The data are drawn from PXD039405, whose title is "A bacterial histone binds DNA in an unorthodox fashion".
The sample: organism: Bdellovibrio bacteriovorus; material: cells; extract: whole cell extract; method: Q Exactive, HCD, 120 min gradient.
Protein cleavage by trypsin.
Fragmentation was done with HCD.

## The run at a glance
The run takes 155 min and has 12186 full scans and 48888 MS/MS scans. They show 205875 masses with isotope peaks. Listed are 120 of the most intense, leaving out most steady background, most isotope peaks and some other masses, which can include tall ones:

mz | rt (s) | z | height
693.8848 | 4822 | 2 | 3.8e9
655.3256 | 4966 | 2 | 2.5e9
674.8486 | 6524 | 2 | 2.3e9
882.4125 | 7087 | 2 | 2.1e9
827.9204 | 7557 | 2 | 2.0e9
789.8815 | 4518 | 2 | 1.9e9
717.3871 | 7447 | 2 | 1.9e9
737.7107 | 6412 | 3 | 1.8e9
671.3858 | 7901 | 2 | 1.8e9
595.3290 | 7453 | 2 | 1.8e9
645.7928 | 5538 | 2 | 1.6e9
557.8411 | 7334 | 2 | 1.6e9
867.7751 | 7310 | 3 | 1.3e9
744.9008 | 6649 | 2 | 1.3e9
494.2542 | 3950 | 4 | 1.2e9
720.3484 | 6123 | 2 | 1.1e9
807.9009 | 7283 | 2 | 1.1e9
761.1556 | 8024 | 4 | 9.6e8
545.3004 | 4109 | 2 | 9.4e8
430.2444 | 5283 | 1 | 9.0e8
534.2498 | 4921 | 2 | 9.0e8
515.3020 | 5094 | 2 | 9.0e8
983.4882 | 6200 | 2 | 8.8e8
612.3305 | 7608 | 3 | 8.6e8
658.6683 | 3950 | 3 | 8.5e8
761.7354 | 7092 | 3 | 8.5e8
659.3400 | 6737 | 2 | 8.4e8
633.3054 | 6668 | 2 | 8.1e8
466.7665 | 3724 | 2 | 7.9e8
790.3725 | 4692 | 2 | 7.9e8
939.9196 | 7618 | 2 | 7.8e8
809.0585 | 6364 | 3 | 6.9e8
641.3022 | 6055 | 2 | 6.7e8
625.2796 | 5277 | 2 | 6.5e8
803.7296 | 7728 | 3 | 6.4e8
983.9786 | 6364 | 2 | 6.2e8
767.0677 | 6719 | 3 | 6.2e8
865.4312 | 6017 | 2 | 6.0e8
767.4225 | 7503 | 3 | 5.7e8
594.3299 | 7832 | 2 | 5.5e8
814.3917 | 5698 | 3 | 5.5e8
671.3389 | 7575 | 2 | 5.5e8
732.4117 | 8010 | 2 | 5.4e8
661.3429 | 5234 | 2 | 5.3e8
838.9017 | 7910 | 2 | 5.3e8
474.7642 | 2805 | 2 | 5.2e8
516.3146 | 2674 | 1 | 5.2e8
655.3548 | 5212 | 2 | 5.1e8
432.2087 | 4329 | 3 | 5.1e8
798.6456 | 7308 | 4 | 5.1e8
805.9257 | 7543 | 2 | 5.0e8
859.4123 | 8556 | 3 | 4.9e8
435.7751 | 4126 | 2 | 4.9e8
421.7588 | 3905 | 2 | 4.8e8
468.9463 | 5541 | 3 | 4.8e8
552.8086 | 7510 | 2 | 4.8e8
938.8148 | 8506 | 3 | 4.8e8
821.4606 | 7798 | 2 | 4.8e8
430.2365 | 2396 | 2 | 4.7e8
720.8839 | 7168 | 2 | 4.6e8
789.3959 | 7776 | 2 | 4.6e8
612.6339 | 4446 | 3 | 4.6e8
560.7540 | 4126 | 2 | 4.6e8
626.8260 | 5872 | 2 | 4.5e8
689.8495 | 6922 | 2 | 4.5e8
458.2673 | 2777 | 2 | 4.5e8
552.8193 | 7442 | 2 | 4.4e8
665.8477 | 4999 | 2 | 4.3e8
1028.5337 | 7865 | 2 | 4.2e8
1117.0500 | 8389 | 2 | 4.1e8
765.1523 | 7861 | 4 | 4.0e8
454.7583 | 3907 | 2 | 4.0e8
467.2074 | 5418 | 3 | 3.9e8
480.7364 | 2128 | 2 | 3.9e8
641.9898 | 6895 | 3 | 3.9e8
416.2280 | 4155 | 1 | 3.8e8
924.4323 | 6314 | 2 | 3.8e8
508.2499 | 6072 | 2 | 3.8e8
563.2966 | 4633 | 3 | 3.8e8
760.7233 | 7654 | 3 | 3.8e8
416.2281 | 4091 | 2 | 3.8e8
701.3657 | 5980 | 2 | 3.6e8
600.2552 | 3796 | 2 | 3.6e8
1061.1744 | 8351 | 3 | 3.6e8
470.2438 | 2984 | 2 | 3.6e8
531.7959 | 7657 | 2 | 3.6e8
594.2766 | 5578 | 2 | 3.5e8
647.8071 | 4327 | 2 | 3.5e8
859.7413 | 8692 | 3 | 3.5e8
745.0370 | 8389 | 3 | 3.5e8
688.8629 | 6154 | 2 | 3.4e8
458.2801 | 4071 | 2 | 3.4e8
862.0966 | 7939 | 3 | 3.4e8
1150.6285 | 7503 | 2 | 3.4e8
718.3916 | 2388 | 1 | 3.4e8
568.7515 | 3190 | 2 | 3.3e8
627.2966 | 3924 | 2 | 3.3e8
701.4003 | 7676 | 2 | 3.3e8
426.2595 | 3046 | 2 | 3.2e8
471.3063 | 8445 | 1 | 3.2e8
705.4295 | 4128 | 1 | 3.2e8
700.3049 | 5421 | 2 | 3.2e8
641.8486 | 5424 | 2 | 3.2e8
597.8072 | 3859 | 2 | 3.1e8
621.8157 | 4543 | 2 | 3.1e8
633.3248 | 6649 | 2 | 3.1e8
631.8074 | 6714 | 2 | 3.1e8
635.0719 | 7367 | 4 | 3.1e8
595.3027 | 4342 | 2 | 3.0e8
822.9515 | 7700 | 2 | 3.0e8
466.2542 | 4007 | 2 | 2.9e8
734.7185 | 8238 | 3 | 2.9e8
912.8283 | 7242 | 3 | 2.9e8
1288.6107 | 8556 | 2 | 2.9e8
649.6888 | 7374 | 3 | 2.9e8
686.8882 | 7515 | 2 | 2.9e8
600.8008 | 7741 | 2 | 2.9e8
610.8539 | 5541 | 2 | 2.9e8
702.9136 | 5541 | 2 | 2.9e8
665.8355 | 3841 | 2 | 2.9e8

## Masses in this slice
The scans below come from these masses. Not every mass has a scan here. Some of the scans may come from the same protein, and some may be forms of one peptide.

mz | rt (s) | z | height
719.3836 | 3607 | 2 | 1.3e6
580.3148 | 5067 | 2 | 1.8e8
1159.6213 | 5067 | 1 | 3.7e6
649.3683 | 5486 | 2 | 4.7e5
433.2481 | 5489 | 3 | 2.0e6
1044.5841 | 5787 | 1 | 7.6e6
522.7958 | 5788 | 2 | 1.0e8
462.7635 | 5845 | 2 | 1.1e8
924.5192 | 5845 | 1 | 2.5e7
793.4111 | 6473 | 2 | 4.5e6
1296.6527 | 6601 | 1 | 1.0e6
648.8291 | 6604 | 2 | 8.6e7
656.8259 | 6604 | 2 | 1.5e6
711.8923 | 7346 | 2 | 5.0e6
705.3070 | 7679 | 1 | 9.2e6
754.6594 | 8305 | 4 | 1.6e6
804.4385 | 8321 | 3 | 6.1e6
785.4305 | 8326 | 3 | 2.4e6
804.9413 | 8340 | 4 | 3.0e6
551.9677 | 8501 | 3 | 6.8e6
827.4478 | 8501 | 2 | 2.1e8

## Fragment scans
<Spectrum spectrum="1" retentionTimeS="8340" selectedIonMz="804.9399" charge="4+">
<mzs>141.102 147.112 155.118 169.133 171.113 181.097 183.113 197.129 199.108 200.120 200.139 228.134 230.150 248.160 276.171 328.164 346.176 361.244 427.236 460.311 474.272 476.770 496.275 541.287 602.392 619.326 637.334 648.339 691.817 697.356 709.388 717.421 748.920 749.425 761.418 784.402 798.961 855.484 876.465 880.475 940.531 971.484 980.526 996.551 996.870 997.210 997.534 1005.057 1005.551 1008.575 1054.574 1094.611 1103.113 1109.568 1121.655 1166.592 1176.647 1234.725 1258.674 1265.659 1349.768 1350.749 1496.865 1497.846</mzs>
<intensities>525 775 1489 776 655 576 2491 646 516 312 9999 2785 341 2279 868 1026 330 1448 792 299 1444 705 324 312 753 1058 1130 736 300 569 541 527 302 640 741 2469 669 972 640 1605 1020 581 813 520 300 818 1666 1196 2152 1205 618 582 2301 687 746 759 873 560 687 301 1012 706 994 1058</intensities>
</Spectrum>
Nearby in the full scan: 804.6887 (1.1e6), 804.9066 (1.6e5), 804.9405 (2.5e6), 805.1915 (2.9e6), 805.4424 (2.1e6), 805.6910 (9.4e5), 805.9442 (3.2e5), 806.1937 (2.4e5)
Interpretation: NLPTFKYFPVEGLNVFDLLKYDAAVITK isolated at M+1 [0.99]
From: Large ribosomal subunit protein uL4 (rplD, P61061)
Explained peaks:
  200.139 a2
  228.134 b2
  784.402 internal PTFKYF
  1103.113 y20++
  248.160 y2
  1005.551 y18++ 13C
  880.475 y8
  361.244 y3
  474.272 internal PTFK
  1008.575 y9
  1005.057 y18++
  637.334 internal PTFKY
  328.164 internal PTF-H2O
  940.531 y17++
  1349.768 y12
  855.484 y15++
  1176.647 y21++
  276.171 internal FK
  997.210 y26+++ 13C
  169.133 internal PV-CO
  147.112 y1
  602.392 y6
  1121.655 y10
  171.113 internal GL
  197.129 internal PV
  749.425 y13++ 13C
  1054.574 y19++
  1094.611 y20-NH3++
  181.097 internal PT-H2O
  697.356 b12++
  1234.725 y11
  717.421 y7
  996.551 y18-NH3++
  199.108 internal PT
  230.150 y2-H2O
  346.176 internal PTF
  496.275 y9-NH3++
  748.920 y13++
  996.870 y26+++
  460.311 y4

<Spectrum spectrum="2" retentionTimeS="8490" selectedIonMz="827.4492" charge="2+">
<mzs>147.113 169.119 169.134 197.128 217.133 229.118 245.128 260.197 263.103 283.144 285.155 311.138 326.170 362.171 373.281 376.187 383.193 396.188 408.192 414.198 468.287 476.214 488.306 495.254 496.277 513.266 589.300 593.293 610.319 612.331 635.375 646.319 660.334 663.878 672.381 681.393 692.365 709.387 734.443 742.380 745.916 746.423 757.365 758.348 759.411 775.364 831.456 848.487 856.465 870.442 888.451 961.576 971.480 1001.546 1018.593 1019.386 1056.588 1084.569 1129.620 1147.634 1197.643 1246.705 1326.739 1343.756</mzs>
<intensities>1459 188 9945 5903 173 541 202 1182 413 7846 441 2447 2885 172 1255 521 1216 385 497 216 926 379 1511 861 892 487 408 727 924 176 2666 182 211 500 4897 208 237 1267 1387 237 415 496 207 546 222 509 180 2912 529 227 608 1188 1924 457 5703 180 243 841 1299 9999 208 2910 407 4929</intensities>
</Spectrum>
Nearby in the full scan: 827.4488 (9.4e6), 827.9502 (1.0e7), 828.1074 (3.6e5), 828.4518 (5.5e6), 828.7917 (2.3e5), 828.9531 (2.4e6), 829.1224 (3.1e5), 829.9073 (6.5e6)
Interpretation: YFPVEGLNVFDLLK [0.99]
From: Large ribosomal subunit protein uL4 (rplD, P61061)
Explained peaks:
  1147.634 y10
  169.134 internal PV-CO
  283.144 a2
  197.128 internal PV
  1018.593 y9
  1343.756 y12
  672.381 y12++
  848.487 y7
  1246.705 y11
  326.170 internal PVE
  635.375 y5
  311.138 b2
  488.306 y4
  147.113 y1
  734.443 y6
  1129.620 y10-H2O
  373.281 y3
  383.193 internal PVEG
  961.576 y8
  260.197 y2
  610.319 internal PVEGLN
  496.277 internal PVEGL
  229.118 internal VE
  376.187 internal FDL
  408.192 b3
  746.423 y13++ 13C
  285.155 internal GLN
  745.916 y13++
  263.103 internal FD
  1326.739 y12-NH3
  476.214 internal NVFD
  414.198 internal EGLN
  245.128 internal FP
  831.456 y7-NH3
  217.133 internal FP-CO
  362.171 internal VFD

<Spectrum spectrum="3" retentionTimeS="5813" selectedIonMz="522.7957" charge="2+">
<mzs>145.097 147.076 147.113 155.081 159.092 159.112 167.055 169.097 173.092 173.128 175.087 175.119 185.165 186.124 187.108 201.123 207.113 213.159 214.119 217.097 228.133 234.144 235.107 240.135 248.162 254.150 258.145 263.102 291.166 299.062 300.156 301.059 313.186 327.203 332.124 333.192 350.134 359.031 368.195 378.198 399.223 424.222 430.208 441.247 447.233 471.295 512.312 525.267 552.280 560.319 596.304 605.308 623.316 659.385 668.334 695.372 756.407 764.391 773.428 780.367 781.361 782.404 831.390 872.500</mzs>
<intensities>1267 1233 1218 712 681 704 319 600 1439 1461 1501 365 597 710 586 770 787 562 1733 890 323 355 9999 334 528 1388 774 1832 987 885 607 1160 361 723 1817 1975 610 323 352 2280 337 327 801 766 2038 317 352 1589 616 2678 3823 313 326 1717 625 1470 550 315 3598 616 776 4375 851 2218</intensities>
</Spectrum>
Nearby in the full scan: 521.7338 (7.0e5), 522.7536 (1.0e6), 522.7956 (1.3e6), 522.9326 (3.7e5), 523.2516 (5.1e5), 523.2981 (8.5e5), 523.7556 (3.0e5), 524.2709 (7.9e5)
Interpretation: ATVNVLNWK [0.99]
From: Large ribosomal subunit protein uL4 (rplD, P61061)
Explained peaks:
  773.428 y6
  560.319 y4
  872.500 y7
  447.233 y3
  333.192 y2
  659.385 y5
  695.372 b7-NH3
  173.092 b2
  254.150 b3-H2O
  145.097 a2
  147.113 y1
  430.208 y3-NH3
  441.247 internal NVLN
  327.203 internal NVL
  155.081 b2-H2O
  159.092 W immonium
  756.407 y6-NH3
  313.186 internal VNV
  368.195 b4-H2O

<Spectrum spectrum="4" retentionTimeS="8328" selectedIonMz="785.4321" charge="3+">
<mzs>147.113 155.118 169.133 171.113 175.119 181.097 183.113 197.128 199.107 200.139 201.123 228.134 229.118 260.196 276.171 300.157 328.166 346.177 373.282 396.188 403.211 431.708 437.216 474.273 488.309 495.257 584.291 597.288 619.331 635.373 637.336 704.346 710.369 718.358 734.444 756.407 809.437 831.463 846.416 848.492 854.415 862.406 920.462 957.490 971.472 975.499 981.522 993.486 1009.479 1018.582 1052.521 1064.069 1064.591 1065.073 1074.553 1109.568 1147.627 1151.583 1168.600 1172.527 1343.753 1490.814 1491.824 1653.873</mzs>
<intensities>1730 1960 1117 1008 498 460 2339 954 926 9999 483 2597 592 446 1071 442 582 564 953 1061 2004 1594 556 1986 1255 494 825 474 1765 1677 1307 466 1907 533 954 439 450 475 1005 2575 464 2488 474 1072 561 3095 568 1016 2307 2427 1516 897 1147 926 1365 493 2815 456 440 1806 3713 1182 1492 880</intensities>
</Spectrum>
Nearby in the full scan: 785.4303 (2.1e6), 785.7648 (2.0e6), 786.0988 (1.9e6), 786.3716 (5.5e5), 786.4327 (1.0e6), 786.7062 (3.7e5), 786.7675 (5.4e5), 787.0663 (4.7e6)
Compared with scan 2, this peptide measures about 700.39 Da heavier. The peaks in common include scan 2's y3, y4, y5, y6, y7, y9, y10 and y12.
Interpretation: NLPTFKYFPVEGLNVFDLLK [0.99]
From: Large ribosomal subunit protein uL4 (rplD, P61061)
Explained peaks:
  200.139 a2
  1343.753 y12
  1147.627 y10
  228.134 b2
  848.492 y7
  1018.582 y9
  474.273 internal PTFK
  147.113 y1
  635.373 y5
  1491.824 y13 13C
  637.336 internal PTFKY
  488.309 y4
  1490.814 y13
  169.133 internal PV-CO
  276.171 internal FK
  171.113 internal GL
  197.128 internal PV
  734.444 y6
  373.282 y3
  199.107 internal PT
  1064.069 y18++
  1653.873 y14
  229.118 internal VE
  328.166 internal PTF-H2O
  346.177 internal PTF
  201.123 internal VE-CO
  831.463 y7-NH3
  181.097 internal PT-H2O
  260.196 y2
  300.157 internal EGL

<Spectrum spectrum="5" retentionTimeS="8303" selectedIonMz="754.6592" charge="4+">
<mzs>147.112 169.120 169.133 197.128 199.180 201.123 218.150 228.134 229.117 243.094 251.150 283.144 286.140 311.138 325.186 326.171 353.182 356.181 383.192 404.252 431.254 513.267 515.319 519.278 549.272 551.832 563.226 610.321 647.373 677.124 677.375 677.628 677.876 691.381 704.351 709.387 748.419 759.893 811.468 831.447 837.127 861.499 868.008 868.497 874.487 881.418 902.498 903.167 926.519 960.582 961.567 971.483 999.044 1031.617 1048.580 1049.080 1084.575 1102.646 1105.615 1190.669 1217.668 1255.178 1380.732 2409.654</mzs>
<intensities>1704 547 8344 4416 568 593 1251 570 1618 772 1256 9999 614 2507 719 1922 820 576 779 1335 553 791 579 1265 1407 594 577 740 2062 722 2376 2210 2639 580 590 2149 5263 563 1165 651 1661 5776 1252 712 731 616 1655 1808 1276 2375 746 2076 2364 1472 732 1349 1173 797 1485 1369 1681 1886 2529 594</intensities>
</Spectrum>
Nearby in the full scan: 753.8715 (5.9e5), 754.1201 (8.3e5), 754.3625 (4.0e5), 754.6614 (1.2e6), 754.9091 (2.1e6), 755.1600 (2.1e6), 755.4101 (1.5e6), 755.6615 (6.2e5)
Interpretation: YFPVEGLNVFDLLKYDAAVITKDSVAK [0.99]
From: Large ribosomal subunit protein uL4 (rplD, P61061)
Explained peaks:
  283.144 a2
  169.133 internal PV-CO
  861.499 y8
  748.419 y7
  197.128 internal PV
  1380.732 y13
  311.138 b2
  960.582 y9
  999.044 y18++
  647.373 y6
  326.171 internal PVE
  1255.178 y23++
  147.112 y1
  1217.668 y12
  837.127 y23+++
  902.498 y25+++
  229.117 internal VE
  1105.615 y20++
  1031.617 y10
  1190.669 y22++
  1049.080 y19++ 13C
  404.252 y4
  519.278 y5
  868.008 y16++
  218.150 y2
  811.468 y15++
  1102.646 y11
  383.192 internal PVEG
  610.321 internal PVEGLN
  1048.580 y19++
  677.124 y25++++
  286.140 internal VEG
  551.832 y11++
  201.123 y2-NH3
  228.134 internal LN
  431.254 y8++

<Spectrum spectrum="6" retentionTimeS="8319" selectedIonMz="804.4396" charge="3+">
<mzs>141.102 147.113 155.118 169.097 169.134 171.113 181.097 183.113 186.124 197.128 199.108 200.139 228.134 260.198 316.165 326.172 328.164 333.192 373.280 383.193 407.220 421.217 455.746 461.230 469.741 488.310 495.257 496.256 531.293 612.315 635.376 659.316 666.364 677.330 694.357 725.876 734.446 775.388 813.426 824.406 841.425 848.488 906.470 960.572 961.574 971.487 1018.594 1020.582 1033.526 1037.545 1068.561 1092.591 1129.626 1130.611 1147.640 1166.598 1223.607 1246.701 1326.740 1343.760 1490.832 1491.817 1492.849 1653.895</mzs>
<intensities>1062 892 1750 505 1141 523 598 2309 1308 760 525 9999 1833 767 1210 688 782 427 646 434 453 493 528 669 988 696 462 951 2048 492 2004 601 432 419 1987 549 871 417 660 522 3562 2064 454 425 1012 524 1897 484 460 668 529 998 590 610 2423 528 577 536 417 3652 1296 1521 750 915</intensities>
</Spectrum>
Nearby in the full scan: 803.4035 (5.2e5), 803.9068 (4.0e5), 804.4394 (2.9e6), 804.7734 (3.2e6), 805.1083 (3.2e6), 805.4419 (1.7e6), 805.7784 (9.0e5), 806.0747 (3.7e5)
Relative to scan 4, this peptide measures about 57.02 Da heavier. The peaks in common include that scan's y5, y6, y7, y9, y10, y12, y13 and y14. Shifted by that mass, divided by the ion's charge: that scan's y18++ to 1092.591.
Interpretation: NLPTFK[Carbamidomethyl]YFPVEGLNVFDLLK [0.60] / something else [0.40]
From: Large ribosomal subunit protein uL4 (rplD, P61061), if the peptide is right
Explained peaks:
  200.139 a2
  1343.760 y12
  841.425 internal PTFK[Carbamidomethyl]YF
  1147.640 y10
  848.488 y7
  531.293 internal PTFK[Carbamidomethyl]
  635.376 y5
  694.357 internal PTFK[Carbamidomethyl]Y
  1018.594 y9
  228.134 b2
  1490.832 y13
  169.134 internal PV-CO
  961.574 y8
  1092.591 y18++
  496.256 internal FK[Carbamidomethyl]Y
  1653.895 y14
  147.113 y1
  734.446 y6
  260.198 y2
  197.128 internal PV
  488.310 y4
  326.172 internal PVE
  373.280 y3
  1130.611 y10-NH3
  181.097 internal PT-H2O
  1129.626 y10-H2O
  725.876 b12++
  1246.701 y11
  1068.561 b8
  199.108 internal PT
  171.113 internal GL
  383.193 internal PVEG
  333.192 internal FK[Carbamidomethyl]
  1326.740 y12-NH3

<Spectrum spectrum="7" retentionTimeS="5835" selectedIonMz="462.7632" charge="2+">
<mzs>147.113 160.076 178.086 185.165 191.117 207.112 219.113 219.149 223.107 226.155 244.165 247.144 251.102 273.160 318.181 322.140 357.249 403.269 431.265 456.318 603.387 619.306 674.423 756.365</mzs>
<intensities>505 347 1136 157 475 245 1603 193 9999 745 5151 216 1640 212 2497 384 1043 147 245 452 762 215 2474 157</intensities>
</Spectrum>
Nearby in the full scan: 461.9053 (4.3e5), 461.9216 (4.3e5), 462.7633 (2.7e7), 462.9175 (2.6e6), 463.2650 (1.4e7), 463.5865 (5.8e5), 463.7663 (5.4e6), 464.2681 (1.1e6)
Interpretation: SYAFVLPK [0.99]
From: Large ribosomal subunit protein uL4 (rplD, P61061)
Explained peaks:
  223.107 a2
  244.165 y2
  318.181 internal AFV
  674.423 y6
  251.102 b2
  219.113 internal AF
  357.249 y3
  603.387 y5
  226.155 y2-H2O
  147.113 y1
  191.117 internal AF-CO
  456.318 y4
  322.140 b3
  431.265 internal AFVL
  247.144 internal FV
  219.149 internal FV-CO

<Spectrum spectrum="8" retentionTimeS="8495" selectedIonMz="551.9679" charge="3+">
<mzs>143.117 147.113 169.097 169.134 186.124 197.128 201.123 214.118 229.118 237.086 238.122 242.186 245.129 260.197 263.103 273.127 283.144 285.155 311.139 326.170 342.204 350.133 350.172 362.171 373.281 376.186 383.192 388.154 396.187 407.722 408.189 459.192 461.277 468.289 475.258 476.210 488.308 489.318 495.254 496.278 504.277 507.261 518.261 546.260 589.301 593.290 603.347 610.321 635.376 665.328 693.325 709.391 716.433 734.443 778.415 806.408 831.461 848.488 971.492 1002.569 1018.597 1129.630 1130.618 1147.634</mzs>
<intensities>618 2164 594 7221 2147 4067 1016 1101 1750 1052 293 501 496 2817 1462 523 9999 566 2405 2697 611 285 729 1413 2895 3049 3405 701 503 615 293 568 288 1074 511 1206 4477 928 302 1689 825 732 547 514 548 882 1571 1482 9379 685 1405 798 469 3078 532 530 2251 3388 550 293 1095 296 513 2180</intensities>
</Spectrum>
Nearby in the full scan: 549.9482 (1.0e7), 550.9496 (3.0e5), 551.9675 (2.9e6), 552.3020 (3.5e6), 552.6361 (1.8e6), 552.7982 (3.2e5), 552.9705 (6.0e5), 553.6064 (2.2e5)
Same neutral mass as scan 2, at another charge and at about the same time. Shared peaks include scan 2's y2, y3, y4, y5, y6, y7, y9 and y10.
Interpretation: YFPVEGLNVFDLLK [0.99]
From: Large ribosomal subunit protein uL4 (rplD, P61061)
Explained peaks:
  283.144 a2
  635.376 y5
  169.134 internal PV-CO
  488.308 y4
  197.128 internal PV
  383.192 internal PVEG
  848.488 y7
  734.443 y6
  376.186 internal FDL
  373.281 y3
  260.197 y2
  326.170 internal PVE
  311.139 b2
  831.461 y7-NH3
  1147.634 y10
  147.113 y1
  186.124 internal NV-CO
  229.118 internal VE
  496.278 internal PVEGL
  610.321 internal PVEGLN
  263.103 internal FD
  362.171 internal VFD
  693.325 b6
  214.118 internal NV
  1018.597 y9
  201.123 internal VE-CO
  507.261 b4
  665.328 a6
  342.204 internal DLL
  285.155 internal GLN
  778.415 a7
  806.408 b7
  1130.618 y10-NH3
  475.258 internal VFDL
  242.186 y2-H2O
  245.129 internal FP
  716.433 y6-H2O
  1129.630 y10-H2O
  408.189 b3

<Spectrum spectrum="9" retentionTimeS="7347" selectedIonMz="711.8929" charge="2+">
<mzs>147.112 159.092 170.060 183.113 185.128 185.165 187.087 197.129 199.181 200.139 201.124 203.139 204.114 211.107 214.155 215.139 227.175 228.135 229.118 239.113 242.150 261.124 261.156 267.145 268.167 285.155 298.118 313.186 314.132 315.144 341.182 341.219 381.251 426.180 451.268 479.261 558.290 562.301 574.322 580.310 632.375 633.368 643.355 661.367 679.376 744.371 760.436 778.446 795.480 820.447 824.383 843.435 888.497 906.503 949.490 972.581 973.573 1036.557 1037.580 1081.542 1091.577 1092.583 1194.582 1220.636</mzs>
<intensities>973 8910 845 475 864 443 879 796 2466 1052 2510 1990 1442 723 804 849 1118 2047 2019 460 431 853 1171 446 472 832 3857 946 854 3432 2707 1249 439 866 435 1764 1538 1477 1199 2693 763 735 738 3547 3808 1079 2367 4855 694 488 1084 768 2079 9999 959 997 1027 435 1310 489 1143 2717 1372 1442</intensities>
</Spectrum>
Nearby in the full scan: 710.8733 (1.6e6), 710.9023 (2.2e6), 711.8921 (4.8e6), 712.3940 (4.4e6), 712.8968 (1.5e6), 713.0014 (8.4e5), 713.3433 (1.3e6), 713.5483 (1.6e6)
Interpretation: EVLHTVVQWQLA [0.99]
From: Large ribosomal subunit protein uL4 (rplD, P61061)
Explained peaks:
  906.503 b8
  159.092 W immonium
  778.446 b7
  679.376 b6
  661.367 b6-H2O
  315.144 internal QW
  1092.583 b9
  580.310 b5
  201.124 a2
  760.436 b7-H2O
  888.497 b8-H2O
  228.135 internal VQ
  229.118 b2
  203.139 y2
  479.261 b4
  562.301 b5-H2O
  1220.636 b10
  200.139 internal VQ-CO
  313.186 y3-H2O
  185.128 y2-H2O
  214.155 internal QL-CO
  211.107 b2-H2O
  239.113 internal HT
  451.268 a4
  242.150 internal QL

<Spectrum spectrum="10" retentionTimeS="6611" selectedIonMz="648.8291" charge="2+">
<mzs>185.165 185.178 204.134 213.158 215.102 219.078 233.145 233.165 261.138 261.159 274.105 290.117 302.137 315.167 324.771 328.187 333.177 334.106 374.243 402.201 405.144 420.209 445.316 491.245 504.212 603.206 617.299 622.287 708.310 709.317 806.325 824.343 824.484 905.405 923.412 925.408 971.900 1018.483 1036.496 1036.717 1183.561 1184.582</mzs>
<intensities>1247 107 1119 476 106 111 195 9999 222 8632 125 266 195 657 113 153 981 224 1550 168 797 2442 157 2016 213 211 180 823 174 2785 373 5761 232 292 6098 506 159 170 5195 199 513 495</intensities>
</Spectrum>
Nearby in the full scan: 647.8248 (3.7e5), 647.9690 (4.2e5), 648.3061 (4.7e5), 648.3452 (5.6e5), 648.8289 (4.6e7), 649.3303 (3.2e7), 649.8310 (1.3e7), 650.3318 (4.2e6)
Interpretation: LFIVDSMASEGK [0.99]
From: Large ribosomal subunit protein uL4 (rplD, P61061)
Explained peaks:
  233.165 a2
  261.159 b2
  923.412 y9
  824.343 y8
  1036.496 y10
  709.317 y7
  420.209 y4
  491.245 y5
  374.243 b3
  185.165 internal IV-CO
  204.134 y2
  333.177 y3
  622.287 y6
  405.144 internal DSMA
  315.167 y3-H2O
  1183.561 y11
  213.158 internal IV
  905.405 y9-H2O
  290.117 internal SMA
  334.106 internal DSM
  302.137 internal VDS
  1018.483 y10-H2O
  402.201 y4-H2O
  328.187 internal IVD
  274.105 internal SEG
  219.078 internal SM
  215.102 internal VD

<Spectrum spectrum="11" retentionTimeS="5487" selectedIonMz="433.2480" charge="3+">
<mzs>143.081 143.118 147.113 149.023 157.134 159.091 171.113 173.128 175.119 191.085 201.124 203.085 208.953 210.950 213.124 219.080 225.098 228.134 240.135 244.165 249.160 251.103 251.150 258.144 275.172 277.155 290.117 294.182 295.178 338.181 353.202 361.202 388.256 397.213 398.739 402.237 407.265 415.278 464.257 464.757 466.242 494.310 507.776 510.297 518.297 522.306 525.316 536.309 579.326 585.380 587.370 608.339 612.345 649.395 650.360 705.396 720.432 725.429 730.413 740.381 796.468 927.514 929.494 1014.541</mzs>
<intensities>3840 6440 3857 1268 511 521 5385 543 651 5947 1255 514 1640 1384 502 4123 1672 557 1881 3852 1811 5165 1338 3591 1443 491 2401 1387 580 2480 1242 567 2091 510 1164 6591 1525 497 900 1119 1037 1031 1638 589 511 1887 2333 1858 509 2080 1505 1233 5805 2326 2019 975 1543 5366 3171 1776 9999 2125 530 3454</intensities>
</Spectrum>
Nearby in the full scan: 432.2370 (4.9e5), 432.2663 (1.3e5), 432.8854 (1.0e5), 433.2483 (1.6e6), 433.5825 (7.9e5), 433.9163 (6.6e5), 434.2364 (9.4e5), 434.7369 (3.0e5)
Interpretation: LGLSMALSHLQK [0.99]
From: Large ribosomal subunit protein uL4 (rplD, P61061)
Explained peaks:
  796.468 y7
  143.118 a2
  191.085 internal SM-CO
  612.345 y5
  171.113 b2
  725.429 y6
  219.080 internal SM
  147.113 y1
  258.144 y2-NH3
  1014.541 y9
  338.181 internal LSH
  290.117 internal SMA
  525.316 y4
  927.514 y8
  388.256 y3
  225.098 internal SH
  507.776 y9++
  275.172 y2
  251.150 internal HL
  201.124 internal LS
  398.739 y7++
  466.242 internal SHLQ
  464.257 y8++
  173.128 internal LS-CO
  203.085 internal MA

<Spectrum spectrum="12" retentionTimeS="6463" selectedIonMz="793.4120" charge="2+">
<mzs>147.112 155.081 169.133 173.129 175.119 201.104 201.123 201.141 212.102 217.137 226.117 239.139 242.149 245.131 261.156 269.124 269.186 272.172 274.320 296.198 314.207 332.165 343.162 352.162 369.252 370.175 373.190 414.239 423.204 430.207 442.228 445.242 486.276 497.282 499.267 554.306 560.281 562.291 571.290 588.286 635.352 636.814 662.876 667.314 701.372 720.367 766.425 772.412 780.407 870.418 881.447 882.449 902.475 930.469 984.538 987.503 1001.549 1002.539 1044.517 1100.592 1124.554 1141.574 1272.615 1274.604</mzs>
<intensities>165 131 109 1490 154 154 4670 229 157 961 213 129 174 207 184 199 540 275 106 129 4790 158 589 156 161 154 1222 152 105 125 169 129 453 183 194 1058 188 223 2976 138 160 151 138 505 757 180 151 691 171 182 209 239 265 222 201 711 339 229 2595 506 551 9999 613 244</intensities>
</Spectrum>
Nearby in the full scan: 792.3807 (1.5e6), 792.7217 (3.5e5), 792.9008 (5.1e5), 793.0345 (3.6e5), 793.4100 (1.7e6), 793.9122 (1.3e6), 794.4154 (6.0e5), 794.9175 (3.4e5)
Interpretation: SILMPGGGTAFGPQPR [0.99]
From: Large ribosomal subunit protein uL4 (rplD, P61061)
Explained peaks:
  1141.574 y12
  314.207 b3
  201.123 b2
  571.290 y12++
  1044.517 y11
  173.129 a2
  554.306 y5
  217.137 internal LM-CO
  701.372 y6
  987.503 y10
  772.412 y7
  1272.615 y13
  1124.554 y12-NH3
  272.172 y2
  562.291 y12-H2O++
  930.469 y9
  226.117 internal PQ
  245.131 internal LM
  269.124 internal PGGG
  497.282 y4
  212.102 internal PGG
  370.175 internal PGGGT
  175.119 y1
  636.814 y13++
  155.081 internal PG
  445.242 b4
  296.198 b3-H2O
  430.207 internal FGPQ

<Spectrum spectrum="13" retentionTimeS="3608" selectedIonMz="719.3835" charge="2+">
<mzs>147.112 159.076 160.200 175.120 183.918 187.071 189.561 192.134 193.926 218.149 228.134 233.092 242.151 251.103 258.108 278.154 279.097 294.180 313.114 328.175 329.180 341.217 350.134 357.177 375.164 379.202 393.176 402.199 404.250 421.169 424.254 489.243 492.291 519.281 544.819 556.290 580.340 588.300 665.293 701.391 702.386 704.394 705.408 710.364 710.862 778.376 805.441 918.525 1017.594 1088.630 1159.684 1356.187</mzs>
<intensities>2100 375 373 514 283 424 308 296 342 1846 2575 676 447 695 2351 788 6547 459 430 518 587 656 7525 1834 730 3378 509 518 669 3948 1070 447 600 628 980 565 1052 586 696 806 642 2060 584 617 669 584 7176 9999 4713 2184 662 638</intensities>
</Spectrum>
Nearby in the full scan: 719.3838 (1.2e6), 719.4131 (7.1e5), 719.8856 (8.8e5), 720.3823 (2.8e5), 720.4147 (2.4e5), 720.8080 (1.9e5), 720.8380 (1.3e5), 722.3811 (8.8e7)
Compared with scan 5, the neutral mass is about 1577.86 Da lighter. The peaks in common include that scan's y1, y2, y4 and y5.
Interpretation: YDAAVITK[Carbamidomethyl]DSVAK [0.75] / something else [0.25]
From: Large ribosomal subunit protein uL4 (rplD, P61061), if the peptide is right
Explained peaks:
  918.525 y8
  350.134 b3
  805.441 y7
  279.097 b2
  1017.594 y9
  421.169 b4
  258.108 internal DAA
  1088.630 y10
  147.112 y1
  704.394 y6
  218.149 y2
  357.177 internal DAAV
  580.340 y11++
  544.819 y10++
  251.103 a2
  404.250 y4
  710.862 p-NH3++
  519.281 y5
  402.199 internal TK[Carbamidomethyl]D
  393.176 a4
  242.151 internal AAV
  187.071 internal DA
  159.076 internal DA-CO

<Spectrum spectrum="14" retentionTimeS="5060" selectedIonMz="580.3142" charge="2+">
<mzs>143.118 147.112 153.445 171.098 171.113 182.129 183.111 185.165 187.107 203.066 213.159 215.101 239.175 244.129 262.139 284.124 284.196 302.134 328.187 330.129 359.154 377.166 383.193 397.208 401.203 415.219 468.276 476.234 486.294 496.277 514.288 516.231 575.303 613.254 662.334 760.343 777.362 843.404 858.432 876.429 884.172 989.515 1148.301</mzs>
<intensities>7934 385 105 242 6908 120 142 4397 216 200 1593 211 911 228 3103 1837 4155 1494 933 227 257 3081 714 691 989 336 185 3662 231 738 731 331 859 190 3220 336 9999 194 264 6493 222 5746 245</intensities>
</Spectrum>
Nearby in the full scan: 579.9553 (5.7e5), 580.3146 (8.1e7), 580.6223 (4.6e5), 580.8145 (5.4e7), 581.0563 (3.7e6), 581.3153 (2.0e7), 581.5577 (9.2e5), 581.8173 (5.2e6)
Interpretation: AVLVDSVVDDK [0.99]
From: Large ribosomal subunit protein uL4 (rplD, P61061)
Explained peaks:
  777.362 y7
  143.118 a2
  171.113 b2
  876.429 y8
  989.515 y9
  185.165 internal VL-CO
  284.196 b3
  476.234 y4
  662.334 y6
  262.139 y2
  377.166 y3
  284.124 internal VDS-H2O
  213.159 internal VL
  302.134 internal VDS
  401.203 internal VDSV
  328.187 internal LVD
  575.303 y5
  147.112 y1
  415.219 internal LVDS
  359.154 y3-H2O
  244.129 y2-H2O
  330.129 internal VDD
  187.107 internal SV
  215.101 internal VD
  203.066 internal DS

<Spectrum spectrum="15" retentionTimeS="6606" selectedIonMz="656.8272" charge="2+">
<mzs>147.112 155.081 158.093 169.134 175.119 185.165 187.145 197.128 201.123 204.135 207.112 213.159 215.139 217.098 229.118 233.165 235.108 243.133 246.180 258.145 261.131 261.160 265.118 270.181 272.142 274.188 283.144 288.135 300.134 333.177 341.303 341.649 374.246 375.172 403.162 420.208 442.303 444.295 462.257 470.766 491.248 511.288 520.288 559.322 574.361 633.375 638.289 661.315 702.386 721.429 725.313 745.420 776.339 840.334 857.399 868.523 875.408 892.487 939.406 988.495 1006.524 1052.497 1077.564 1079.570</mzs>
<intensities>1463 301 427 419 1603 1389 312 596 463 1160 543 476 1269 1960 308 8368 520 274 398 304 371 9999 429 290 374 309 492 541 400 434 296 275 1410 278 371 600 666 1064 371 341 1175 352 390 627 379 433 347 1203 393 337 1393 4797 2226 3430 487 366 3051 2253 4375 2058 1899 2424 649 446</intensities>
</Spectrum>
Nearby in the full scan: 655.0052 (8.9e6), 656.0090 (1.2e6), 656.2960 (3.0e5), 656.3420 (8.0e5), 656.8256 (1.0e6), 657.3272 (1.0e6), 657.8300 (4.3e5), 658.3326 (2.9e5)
Compared with scan 10, the neutral mass is about 16.00 Da heavier. Shared peaks include scan 10's b2, b3, y2, y3, y4 and y5. Moved by the same mass: scan 10's y6 to 638.289, y7 to 725.313, y8 to 840.334, y9 to 939.406, y10 to 1052.497.
Interpretation: LFIVDSM[Oxidation]ASEGK [0.99]
From: Large ribosomal subunit protein uL4 (rplD, P61061)
Explained peaks:
  261.160 b2
  233.165 a2
  939.406 y9
  840.334 y8
  875.408 y9-CH4SO
  1052.497 y10
  776.339 y8-CH4SO
  988.495 y10-CH4SO
  147.112 y1
  374.246 b3
  725.313 y7
  185.165 internal IV-CO
  661.315 y7-CH4SO
  491.248 y5
  204.135 y2
  420.208 y4
  213.159 internal IV
  333.177 y3
  638.289 y6

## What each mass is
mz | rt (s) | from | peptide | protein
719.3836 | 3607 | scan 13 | YDAAVITK[Carbamidomethyl]DSVAK (uncertain) | rplD, if the peptide is right
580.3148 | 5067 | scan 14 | AVLVDSVVDDK | rplD
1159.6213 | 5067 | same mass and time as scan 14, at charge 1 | AVLVDSVVDDK | rplD
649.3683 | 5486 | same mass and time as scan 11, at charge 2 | LGLSMALSHLQK | rplD
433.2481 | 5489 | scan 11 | LGLSMALSHLQK | rplD
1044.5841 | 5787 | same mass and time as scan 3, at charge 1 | ATVNVLNWK | rplD
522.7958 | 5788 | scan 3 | ATVNVLNWK | rplD
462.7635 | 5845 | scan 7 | SYAFVLPK | rplD
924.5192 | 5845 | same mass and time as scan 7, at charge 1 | SYAFVLPK | rplD
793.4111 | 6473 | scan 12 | SILMPGGGTAFGPQPR | rplD
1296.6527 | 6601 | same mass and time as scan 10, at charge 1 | LFIVDSMASEGK | rplD
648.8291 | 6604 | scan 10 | LFIVDSMASEGK | rplD
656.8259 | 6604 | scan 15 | LFIVDSM[Oxidation]ASEGK | rplD
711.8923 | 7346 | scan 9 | EVLHTVVQWQLA | rplD
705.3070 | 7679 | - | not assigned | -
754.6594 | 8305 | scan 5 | YFPVEGLNVFDLLKYDAAVITKDSVAK | rplD
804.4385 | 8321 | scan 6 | NLPTFK[Carbamidomethyl]YFPVEGLNVFDLLK (uncertain) | rplD, if the peptide is right
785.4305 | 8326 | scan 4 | NLPTFKYFPVEGLNVFDLLK | rplD
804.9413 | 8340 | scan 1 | NLPTFKYFPVEGLNVFDLLKYDAAVITK isolated at M+1 | rplD
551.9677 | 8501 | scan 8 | YFPVEGLNVFDLLK | rplD
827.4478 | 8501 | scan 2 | YFPVEGLNVFDLLK | rplD

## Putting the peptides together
- Scans 1, 2, 3, 4, 5, 7, 8, 9, 10, 11, 12, 14 and 15: 11 peptides of Large ribosomal subunit protein uL4 (rplD, P61061). These scans cover residues 2-10, 31-42, 80-103, 108-119, 123-134, 150-160 and 167-199 of its 209 residues. Scans 6 and 13 may belong here too.